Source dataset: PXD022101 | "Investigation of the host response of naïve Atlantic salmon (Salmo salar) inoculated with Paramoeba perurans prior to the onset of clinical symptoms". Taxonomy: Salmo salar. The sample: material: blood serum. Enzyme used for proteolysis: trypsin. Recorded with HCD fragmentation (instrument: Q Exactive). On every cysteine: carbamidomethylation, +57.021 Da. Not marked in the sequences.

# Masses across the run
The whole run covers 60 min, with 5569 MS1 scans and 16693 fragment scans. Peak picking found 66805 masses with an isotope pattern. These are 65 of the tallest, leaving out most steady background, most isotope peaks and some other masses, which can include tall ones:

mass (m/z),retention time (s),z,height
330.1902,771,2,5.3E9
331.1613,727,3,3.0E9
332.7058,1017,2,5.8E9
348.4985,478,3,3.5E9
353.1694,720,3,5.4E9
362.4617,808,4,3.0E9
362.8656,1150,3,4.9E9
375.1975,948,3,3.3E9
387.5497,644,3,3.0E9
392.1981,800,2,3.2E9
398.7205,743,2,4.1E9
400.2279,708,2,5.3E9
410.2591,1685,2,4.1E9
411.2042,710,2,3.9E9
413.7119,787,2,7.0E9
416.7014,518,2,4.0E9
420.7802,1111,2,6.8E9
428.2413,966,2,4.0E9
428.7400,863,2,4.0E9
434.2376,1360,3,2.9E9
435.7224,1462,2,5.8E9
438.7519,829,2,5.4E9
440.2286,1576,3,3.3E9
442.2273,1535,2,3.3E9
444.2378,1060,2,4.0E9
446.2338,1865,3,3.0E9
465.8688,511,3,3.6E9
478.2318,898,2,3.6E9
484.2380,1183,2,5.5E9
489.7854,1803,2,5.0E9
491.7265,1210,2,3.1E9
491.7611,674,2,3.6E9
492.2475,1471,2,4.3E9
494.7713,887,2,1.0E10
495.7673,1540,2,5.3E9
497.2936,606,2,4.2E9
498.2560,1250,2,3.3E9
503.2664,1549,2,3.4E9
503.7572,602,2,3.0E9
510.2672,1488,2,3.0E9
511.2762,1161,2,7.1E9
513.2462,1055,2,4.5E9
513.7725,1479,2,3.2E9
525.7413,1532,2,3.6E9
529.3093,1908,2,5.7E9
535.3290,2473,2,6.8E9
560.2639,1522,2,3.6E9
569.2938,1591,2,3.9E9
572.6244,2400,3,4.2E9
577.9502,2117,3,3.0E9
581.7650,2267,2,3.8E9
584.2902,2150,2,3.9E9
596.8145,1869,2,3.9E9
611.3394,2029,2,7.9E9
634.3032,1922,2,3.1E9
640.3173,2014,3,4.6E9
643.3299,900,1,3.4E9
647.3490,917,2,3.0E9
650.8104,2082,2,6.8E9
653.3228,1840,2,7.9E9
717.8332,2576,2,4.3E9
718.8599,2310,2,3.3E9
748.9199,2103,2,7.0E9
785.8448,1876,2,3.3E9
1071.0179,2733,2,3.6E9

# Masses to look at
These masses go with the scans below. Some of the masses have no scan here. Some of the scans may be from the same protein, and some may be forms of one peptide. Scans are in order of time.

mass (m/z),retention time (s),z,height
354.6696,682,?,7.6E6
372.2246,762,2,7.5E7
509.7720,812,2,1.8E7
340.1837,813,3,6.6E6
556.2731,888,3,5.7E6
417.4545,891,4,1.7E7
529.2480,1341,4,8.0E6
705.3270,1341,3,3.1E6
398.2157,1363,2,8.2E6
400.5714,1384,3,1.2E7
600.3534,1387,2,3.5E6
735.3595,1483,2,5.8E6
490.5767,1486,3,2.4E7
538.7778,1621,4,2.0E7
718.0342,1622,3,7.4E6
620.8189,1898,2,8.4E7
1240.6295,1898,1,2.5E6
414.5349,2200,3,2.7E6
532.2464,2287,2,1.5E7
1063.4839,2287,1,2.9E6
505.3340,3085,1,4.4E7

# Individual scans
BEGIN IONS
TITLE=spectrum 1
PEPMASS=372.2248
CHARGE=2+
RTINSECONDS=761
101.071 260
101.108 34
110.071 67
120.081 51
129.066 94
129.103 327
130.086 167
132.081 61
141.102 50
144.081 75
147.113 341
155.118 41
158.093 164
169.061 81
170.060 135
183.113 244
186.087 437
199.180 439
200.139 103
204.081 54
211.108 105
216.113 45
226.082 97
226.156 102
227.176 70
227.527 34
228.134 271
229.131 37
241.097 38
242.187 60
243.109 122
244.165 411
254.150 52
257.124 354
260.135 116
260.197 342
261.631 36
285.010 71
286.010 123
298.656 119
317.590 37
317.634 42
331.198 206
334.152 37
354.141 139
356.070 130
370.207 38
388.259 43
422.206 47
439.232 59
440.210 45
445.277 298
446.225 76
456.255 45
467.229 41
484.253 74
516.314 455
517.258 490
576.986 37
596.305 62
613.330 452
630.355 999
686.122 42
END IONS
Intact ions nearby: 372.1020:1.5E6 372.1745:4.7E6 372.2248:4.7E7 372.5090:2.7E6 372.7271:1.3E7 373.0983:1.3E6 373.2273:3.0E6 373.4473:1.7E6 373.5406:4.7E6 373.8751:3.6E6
What it could be:
#1 INAGQLK - 99%
Ions assigned: 101.071 is imm Q, 101.108 is imm K, 129.103 is y1-H2O, 130.086 is y1-NH3, 147.113 is y1, 200.139 is a2, 211.108 is b2-NH3, 228.134 is b2, 242.187 is y2-H2O, 243.109 is internal NAG, 257.124 is internal AGQ, 260.197 is y2, 370.207 is internal AGQL, 388.259 is y3, 445.277 is y4, 456.255 is a5, 467.229 is b5-NH3, 484.253 is b5, 516.314 is y5, 613.330 is y6-NH3, 630.355 is y6

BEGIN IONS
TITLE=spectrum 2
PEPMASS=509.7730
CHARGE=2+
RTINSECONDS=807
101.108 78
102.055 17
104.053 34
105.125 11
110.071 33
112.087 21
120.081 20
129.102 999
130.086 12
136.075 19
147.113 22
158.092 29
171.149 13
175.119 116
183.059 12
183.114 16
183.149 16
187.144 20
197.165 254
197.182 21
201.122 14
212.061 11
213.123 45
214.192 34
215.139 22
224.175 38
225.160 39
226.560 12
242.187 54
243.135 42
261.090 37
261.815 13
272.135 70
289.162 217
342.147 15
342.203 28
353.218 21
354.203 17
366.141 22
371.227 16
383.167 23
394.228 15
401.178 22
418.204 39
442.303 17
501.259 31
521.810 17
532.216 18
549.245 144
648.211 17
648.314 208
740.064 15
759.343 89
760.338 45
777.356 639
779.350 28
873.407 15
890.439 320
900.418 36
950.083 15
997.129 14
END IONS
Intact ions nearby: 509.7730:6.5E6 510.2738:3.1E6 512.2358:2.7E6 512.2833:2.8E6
What it could be:
#1 KIEVMENR - 99%
Ions assigned: 101.108 is a1, 102.055 is imm E, 104.053 is imm M, 112.087 is imm R-NH3, 158.092 is y1-NH3, 175.119 is y1, 214.192 is a2, 215.139 is internal IE-CO, 224.175 is b2-H2O, 225.160 is b2-NH3, 242.187 is b2, 243.135 is internal IE, 261.090 is internal ME, 272.135 is y2-NH3, 289.162 is y2, 342.203 is internal IEV, 353.218 is b3-H2O, 354.203 is b3-NH3, 371.227 is b3, 401.178 is y3-NH3, 418.204 is y3, 501.259 is prec-NH3++, 532.216 is y4-NH3, 549.245 is y4, 648.314 is y5, 759.343 is y6-H2O, 777.356 is y6, 873.407 is y7-NH3, 890.439 is y7

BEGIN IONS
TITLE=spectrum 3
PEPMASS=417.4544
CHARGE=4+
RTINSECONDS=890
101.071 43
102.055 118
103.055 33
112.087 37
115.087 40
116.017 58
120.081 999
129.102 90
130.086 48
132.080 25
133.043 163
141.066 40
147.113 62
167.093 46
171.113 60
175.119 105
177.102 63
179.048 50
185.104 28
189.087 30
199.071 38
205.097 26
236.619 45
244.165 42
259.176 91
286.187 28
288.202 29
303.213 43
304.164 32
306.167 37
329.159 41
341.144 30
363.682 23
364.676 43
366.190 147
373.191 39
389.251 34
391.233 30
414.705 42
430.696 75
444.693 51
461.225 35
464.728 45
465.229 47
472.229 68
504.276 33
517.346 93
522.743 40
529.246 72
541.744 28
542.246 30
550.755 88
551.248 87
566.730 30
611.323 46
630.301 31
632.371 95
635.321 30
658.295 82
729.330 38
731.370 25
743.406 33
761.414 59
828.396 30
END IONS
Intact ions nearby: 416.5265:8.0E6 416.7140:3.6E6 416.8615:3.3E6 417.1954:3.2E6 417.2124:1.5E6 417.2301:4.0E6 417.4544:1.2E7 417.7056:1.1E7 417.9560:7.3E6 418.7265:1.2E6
What it could be:
#1 QGFRGEACEDTLRK - 90%
Ions assigned: 101.071 is a1, 102.055 is imm E, 112.087 is imm R-NH3, 120.081 is imm F, 129.102 is y1-H2O, 130.086 is y1-NH3, 133.043 is imm C(cam), 147.113 is y1, 177.102 is internal GF-CO, 205.097 is internal GF, 236.619 is b4-NH3++, 259.176 is y4++, 286.187 is y2-NH3, 303.213 is y2, 329.159 is b6-H2O++, 364.676 is b7-H2O++, 444.693 is b8-H2O++, 461.225 is y7++, 472.229 is b4-NH3, 517.346 is y4, 529.246 is b5-NH3, 566.730 is b10-H2O++, 632.371 is y5, 658.295 is b6-NH3, 729.330 is b7-NH3, 743.406 is y6-H2O, 761.414 is y6

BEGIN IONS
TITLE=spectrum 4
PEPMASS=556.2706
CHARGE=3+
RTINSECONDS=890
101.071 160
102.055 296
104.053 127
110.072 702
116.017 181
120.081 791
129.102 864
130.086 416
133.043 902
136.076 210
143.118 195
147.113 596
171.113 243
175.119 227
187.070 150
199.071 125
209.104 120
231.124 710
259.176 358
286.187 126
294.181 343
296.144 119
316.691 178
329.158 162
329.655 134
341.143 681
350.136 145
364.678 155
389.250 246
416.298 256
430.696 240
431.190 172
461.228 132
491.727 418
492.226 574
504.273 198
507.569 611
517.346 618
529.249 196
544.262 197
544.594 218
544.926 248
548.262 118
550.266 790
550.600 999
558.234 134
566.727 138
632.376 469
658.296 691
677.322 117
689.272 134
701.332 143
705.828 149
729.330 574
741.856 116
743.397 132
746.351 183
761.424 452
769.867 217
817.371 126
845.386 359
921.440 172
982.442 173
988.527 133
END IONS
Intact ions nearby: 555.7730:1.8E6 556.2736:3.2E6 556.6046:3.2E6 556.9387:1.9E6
The same neutral mass as scan 3, at another charge and at about the same time. The peaks in common include that scan's y1, y4, y4++, y5, y6 and y7++.
What it could be:
#1 QGFRGEACEDTLRK - 99%
Ions assigned: 101.071 is a1, 102.055 is imm E, 120.081 is imm F, 129.102 is y1-H2O, 130.086 is y1-NH3, 133.043 is imm C(cam), 147.113 is y1, 187.070 is internal GE, 259.176 is y4++, 286.187 is y2-NH3, 316.691 is y5++, 329.158 is b6-H2O++, 329.655 is b6-NH3++, 364.678 is b7-H2O++, 416.298 is y3, 461.228 is y7++, 517.346 is y4, 529.249 is b5-NH3, 550.266 is prec-H2O+++, 550.600 is prec-NH3+++, 566.727 is b10-H2O++, 632.376 is y5, 658.296 is b6-NH3, 729.330 is b7-NH3, 743.397 is y6-H2O, 746.351 is b7, 761.424 is y6, 769.867 is y13++, 921.440 is y7

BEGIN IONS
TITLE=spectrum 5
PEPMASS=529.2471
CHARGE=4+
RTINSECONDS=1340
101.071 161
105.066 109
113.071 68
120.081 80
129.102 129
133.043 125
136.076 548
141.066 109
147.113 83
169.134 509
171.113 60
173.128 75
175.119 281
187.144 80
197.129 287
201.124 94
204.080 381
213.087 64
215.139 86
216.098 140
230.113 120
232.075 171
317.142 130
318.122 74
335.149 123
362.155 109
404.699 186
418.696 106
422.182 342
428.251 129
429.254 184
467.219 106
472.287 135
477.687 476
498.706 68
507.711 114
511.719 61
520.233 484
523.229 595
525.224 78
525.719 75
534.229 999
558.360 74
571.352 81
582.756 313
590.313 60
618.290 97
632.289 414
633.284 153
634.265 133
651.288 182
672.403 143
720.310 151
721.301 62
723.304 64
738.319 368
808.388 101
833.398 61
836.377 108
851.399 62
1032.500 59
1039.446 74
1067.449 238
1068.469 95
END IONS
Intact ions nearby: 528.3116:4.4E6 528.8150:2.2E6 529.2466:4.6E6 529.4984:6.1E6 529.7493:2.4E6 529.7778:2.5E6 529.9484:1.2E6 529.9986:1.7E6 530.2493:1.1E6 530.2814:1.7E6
What it could be:
#1 CAPCRHDGIPVLSQTSCR - 99%
Ions assigned: 101.071 is imm Q, 133.043 is a1, 169.134 is internal PV-CO, 171.113 is internal GI, 173.128 is internal LS-CO, 175.119 is y1, 197.129 is internal PV, 201.124 is internal LS, 204.080 is a2, 216.098 is internal SQ, 230.113 is internal QT, 232.075 is b2, 317.142 is y5-H2O++, 318.122 is y2-NH3, 335.149 is y2, 422.182 is y3, 428.251 is internal VLSQ, 477.687 is b8++, 523.229 is y4, 525.224 is b9-H2O++, 525.719 is b9-NH3++, 534.229 is b9++, 582.756 is b10++, 632.289 is b11++, 633.284 is y5-H2O, 634.265 is y5-NH3, 651.288 is y5, 720.310 is y6-H2O, 723.304 is internal PCRHDG, 738.319 is y6, 833.398 is y7-H2O, 851.399 is y7, 1067.449 is b9

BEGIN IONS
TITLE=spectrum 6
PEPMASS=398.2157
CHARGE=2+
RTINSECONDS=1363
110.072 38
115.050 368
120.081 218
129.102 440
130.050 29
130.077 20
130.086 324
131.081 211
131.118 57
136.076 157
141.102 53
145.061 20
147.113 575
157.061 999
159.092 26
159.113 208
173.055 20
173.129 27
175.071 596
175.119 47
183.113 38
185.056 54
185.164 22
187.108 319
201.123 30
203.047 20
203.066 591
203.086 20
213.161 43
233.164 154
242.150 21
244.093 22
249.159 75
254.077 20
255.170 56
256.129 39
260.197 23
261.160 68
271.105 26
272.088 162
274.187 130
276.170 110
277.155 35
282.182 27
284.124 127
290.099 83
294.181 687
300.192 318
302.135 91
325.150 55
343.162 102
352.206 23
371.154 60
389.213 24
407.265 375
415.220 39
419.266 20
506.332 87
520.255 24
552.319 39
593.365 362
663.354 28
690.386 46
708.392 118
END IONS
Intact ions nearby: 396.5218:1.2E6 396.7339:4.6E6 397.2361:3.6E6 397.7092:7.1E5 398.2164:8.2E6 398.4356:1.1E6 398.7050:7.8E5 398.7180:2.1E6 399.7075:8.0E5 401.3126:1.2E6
What it could be:
#1 SDSVLFK - 99%
Ions assigned: 120.081 is imm F, 129.102 is y1-H2O, 130.086 is y1-NH3, 147.113 is y1, 159.113 is internal SV-CO, 175.071 is a2, 185.056 is b2-H2O, 185.164 is internal VL-CO, 187.108 is internal SV, 203.066 is b2, 213.161 is internal VL, 233.164 is internal LF-CO, 261.160 is internal LF, 272.088 is b3-H2O, 276.170 is y2-H2O, 277.155 is y2-NH3, 282.182 is internal SVL-H2O, 284.124 is internal DSV-H2O, 290.099 is b3, 294.181 is y2, 300.192 is internal SVL, 302.135 is internal DSV, 371.154 is b4-H2O, 389.213 is prec-H2O++, 407.265 is y3, 415.220 is internal DSVL, 506.332 is y4, 593.365 is y5, 690.386 is y6-H2O, 708.392 is y6

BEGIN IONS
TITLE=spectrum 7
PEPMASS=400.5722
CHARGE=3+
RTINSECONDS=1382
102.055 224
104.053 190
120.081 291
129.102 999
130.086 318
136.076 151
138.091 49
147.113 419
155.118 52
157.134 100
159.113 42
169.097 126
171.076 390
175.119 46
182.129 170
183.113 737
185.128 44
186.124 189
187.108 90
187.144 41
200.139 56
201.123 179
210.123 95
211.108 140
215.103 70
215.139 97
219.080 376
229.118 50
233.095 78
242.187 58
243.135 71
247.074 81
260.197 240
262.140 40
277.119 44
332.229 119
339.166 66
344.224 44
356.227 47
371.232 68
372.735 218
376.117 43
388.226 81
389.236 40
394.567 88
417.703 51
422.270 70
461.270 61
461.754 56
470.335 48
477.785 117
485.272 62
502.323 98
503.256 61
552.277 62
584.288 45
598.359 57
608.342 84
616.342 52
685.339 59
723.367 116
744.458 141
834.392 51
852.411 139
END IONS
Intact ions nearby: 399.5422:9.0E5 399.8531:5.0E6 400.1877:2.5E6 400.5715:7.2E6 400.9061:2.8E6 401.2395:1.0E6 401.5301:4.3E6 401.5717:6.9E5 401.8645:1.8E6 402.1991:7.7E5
What it could be:
#1 QVEVGGKLELK - 99%
Ions assigned: 102.055 is imm E, 129.102 is y1-H2O, 130.086 is y1-NH3, 147.113 is y1, 200.139 is a2, 210.123 is b2-H2O, 211.108 is b2-NH3, 242.187 is y2-H2O, 260.197 is y2, 339.166 is b3-H2O, 344.224 is y6++, 356.227 is internal GGKL, 371.232 is y3-H2O, 372.735 is y7++, 389.236 is y3, 394.567 is prec-H2O+++, 422.270 is y8++, 461.754 is b9-H2O++, 477.785 is y9-H2O++, 502.323 is y4, 552.277 is b6-H2O, 744.458 is y7
Probable co-eluting peptide: VDMEDFEGKK (3+), giving 215.103 is b2, 332.229 is y3, 461.270 is y4, 608.342 is y5, 723.367 is y6, 852.411 is y7

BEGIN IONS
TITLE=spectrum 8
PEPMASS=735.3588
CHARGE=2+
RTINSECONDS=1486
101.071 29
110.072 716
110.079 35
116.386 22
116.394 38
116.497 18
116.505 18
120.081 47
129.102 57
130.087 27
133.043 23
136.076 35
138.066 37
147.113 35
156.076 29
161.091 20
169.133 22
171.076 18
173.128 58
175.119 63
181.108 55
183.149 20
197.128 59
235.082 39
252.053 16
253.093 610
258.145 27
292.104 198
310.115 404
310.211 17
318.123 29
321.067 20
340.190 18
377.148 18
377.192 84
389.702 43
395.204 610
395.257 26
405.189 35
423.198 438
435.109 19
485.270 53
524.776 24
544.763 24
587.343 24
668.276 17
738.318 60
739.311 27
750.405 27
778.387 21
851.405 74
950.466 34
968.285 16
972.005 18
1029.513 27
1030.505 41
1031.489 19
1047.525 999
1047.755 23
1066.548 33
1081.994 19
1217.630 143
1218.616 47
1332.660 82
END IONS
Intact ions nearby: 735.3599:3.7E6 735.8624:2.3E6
Compared with scan 5, the neutral mass is about 644.26 Da lighter. Shared peaks include scan 5's y1, y6 and y7. Shifted by that mass: that scan's b9 to 423.198 (b4 here).
What it could be:
#1 HDGIPVLSQTSCR - 99%
Ions assigned: 101.071 is imm Q, 110.072 is imm H, 133.043 is imm C(cam), 169.133 is internal PV-CO, 175.119 is y1, 197.128 is internal PV, 235.082 is b2-H2O, 253.093 is b2, 292.104 is b3-H2O, 310.115 is b3, 310.211 is internal IPV, 318.123 is y2-NH3, 395.204 is a4, 405.189 is b4-H2O, 423.198 is b4, 524.776 is b10++, 738.318 is y6, 851.405 is y7, 950.466 is y8, 1029.513 is y9-H2O, 1030.505 is y9-NH3, 1047.525 is y9, 1217.630 is y11, 1332.660 is y12

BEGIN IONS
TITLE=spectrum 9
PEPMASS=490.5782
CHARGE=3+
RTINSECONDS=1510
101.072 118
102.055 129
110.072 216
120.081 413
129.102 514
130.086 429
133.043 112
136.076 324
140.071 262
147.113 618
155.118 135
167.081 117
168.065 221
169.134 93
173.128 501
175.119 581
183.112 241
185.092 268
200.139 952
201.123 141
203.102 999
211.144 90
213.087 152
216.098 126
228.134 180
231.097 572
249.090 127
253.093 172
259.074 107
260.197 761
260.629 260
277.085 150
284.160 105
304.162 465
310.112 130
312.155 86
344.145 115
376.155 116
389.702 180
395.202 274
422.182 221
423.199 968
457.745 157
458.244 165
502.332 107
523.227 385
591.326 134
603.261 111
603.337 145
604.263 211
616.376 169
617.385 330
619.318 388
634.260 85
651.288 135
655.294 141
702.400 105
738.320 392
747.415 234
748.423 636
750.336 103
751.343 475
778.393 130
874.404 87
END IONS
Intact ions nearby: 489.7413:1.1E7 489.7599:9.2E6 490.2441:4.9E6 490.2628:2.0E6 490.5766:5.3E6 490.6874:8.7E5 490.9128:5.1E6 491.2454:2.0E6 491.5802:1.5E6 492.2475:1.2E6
The same neutral mass as scan 8, at another charge and at about the same time. Shared peaks include that scan's b2, b3, b4, y1 and y6.
What it could be:
#1 HDGIPVLSQTSCR - 99%
Ions assigned: 101.072 is imm Q, 110.072 is imm H, 133.043 is imm C(cam), 175.119 is y1, 253.093 is b2, 260.629 is b5++, 310.112 is b3, 395.202 is a4, 422.182 is y3, 423.199 is b4, 523.227 is y4, 591.326 is a6, 619.318 is b6, 634.260 is y5-NH3, 651.288 is y5, 738.320 is y6

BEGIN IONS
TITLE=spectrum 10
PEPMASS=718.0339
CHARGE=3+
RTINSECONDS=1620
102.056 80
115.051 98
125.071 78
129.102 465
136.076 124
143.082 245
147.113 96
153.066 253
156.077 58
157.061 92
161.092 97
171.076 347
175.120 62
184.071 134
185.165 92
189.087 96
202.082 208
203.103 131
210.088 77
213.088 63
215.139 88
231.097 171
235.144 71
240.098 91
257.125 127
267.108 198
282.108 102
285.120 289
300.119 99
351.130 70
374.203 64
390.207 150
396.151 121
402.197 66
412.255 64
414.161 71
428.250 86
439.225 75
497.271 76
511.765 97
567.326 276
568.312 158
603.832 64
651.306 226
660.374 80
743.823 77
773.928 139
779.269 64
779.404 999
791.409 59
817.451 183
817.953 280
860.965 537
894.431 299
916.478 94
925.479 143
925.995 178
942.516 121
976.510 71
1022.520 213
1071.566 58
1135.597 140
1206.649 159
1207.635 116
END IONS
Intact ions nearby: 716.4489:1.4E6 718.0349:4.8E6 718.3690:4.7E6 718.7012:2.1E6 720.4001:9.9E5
What it could be:
#1 GGSTESSGGLLAIKDPDTYRK - 99%
Ions assigned: 102.056 is imm E, 115.051 is b2, 129.102 is y1-H2O, 136.076 is imm Y, 147.113 is y1, 161.092 is internal ST-CO, 171.076 is internal ST-H2O, 184.071 is b3-H2O, 189.087 is internal ST, 202.082 is b3, 203.103 is internal TE-CO, 213.088 is internal DP, 231.097 is internal TE, 285.120 is b4-H2O, 390.207 is y6++, 414.161 is b5-H2O, 428.250 is internal AIKD, 511.765 is y8++, 567.326 is y4, 568.312 is y9++, 603.832 is y10++, 660.374 is y11++, 773.928 is y14++, 779.404 is y6, 817.451 is y15++, 817.953 is y15++ isotope, 860.965 is y16++, 894.431 is y7, 916.478 is y17-H2O++, 925.479 is y17++, 1022.520 is y8, 1135.597 is y9, 1206.649 is y10

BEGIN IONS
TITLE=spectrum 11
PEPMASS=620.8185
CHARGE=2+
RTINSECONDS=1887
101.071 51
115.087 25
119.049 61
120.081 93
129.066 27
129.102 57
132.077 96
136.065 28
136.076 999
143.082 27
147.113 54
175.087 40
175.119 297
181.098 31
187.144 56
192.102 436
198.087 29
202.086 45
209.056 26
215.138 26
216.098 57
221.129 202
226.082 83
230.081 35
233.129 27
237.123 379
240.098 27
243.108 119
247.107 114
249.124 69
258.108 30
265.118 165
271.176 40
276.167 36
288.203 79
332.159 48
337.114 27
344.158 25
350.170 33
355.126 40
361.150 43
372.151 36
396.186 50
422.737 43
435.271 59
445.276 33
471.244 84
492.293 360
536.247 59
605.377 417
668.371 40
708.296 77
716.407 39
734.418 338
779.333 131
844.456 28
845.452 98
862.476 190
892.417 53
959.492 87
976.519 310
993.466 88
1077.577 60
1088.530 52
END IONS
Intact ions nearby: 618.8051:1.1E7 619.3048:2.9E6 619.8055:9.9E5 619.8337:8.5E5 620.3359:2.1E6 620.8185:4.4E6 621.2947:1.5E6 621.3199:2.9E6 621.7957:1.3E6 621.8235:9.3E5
What it could be:
#1 YTNQELGFIR - 99%
Ions assigned: 101.071 is imm Q, 120.081 is imm F, 136.076 is imm Y, 175.119 is y1, 198.087 is internal TN-H2O, 216.098 is internal TN, 237.123 is a2, 240.098 is internal QE-H2O, 243.108 is internal NQ, 247.107 is b2-H2O, 258.108 is internal QE, 265.118 is b2, 271.176 is y2-NH3, 288.203 is y2, 344.158 is internal TNQ, 361.150 is b3-H2O, 372.151 is internal NQE, 422.737 is y7-H2O++, 435.271 is y3, 492.293 is y4, 605.377 is y5, 716.407 is y6-H2O, 734.418 is y6, 845.452 is y7-NH3, 862.476 is y7, 959.492 is y8-NH3, 976.519 is y8, 1077.577 is y9

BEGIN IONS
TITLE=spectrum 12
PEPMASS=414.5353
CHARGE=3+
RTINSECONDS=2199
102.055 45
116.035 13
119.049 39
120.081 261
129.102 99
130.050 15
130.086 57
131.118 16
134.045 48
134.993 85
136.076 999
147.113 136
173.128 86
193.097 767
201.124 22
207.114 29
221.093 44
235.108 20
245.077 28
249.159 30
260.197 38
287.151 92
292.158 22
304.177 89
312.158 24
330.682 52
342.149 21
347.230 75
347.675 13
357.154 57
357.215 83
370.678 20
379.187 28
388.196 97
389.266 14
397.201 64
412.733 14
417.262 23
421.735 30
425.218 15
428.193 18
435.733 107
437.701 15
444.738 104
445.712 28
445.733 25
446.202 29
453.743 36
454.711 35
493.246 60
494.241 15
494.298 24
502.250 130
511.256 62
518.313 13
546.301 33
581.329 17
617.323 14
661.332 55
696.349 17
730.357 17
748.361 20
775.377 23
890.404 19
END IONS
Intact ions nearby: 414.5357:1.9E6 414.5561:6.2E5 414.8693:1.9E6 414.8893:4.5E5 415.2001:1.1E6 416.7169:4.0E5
What it could be: no peptide assigned
Part of the spectrum fits: FRIEDSFSLK (3+), giving 147.113 is y1, 260.197 is y2, 304.177 is b2, 347.230 is y3, 417.262 is b3, 494.298 is y4, 546.301 is b4, 581.329 is y5, 661.332 is b5, 748.361 is b6

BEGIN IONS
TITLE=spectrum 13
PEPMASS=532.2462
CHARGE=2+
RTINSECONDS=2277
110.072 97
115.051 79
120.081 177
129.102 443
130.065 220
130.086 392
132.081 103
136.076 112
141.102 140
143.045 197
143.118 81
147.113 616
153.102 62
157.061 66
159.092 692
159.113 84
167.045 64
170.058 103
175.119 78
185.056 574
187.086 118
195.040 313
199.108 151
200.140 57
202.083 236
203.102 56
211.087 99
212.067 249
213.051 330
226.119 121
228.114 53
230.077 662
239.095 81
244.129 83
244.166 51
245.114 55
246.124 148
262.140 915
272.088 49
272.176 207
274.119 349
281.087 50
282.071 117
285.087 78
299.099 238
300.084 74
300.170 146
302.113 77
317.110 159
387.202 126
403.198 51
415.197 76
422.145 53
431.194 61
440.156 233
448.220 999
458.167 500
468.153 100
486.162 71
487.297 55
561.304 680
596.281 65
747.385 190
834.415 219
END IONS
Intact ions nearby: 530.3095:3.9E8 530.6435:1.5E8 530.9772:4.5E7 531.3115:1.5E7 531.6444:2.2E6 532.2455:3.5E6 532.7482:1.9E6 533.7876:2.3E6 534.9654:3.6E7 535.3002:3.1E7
What it could be:
#1 DNSWIWDK - 99%
Ions assigned: 129.102 is y1-H2O, 130.086 is y1-NH3, 147.113 is y1, 159.092 is imm W, 202.083 is a2, 212.067 is b2-H2O, 213.051 is b2-NH3, 230.077 is b2, 244.129 is y2-H2O, 245.114 is y2-NH3, 246.124 is internal SW-CO, 262.140 is y2, 272.176 is internal WI-CO, 274.119 is internal SW, 299.099 is b3-H2O, 300.084 is b3-NH3, 300.170 is internal WI, 302.113 is internal WD, 317.110 is b3, 387.202 is internal SWI, 415.197 is internal IWD, 431.194 is y3-NH3, 448.220 is y3, 486.162 is b4-NH3, 561.304 is y4, 747.385 is y5, 834.415 is y6

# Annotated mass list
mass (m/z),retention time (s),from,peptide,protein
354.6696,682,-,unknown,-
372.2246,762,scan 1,INAGQLK,c8a
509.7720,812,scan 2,KIEVMENR,Complement C1q-like protein 2 (A0A1S3LFG7)
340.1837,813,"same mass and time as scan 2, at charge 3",KIEVMENR,Complement C1q-like protein 2 (A0A1S3LFG7)
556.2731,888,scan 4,QGFRGEACEDTLRK,c8a
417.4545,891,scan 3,QGFRGEACEDTLRK,c8a
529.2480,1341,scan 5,CAPCRHDGIPVLSQTSCR,c8a
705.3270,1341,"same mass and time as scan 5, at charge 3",CAPCRHDGIPVLSQTSCR,c8a
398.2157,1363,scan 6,SDSVLFK,Complement C1q-like protein 2 (A0A1S3LFG7)
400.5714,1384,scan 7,QVEVGGKLELK,c8a
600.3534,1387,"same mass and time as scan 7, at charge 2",QVEVGGKLELK,c8a
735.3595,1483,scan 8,HDGIPVLSQTSCR,c8a
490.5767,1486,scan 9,HDGIPVLSQTSCR,c8a
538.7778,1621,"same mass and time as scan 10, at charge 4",GGSTESSGGLLAIKDPDTYRK,c8a
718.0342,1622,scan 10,GGSTESSGGLLAIKDPDTYRK,c8a
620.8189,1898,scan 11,YTNQELGFIR,c8a
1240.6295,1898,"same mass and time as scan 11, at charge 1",YTNQELGFIR,c8a
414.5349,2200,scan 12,unknown,-
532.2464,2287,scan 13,DNSWIWDK,Complement C1q-like protein 2 (A0A1S3LFG7)
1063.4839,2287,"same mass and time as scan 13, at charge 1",DNSWIWDK,Complement C1q-like protein 2 (A0A1S3LFG7)
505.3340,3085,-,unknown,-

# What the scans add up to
- Scans 1, 3, 4, 5, 7, 8, 9, 10 and 11: 7 peptides of Complement component C8 alpha chain (c8a, A0A1S3LZ65). These scans cover residues 308-317, 394-400, 418-428, 456-476, 531-548 and 553-566 of its 615 residues.
- Scans 2, 6 and 13: 3 peptides of Complement C1q-like protein 2 (LOC106566219, A0A1S3LFG7). These scans cover residues 40-47, 129-135 and 174-181 of its 201 residues.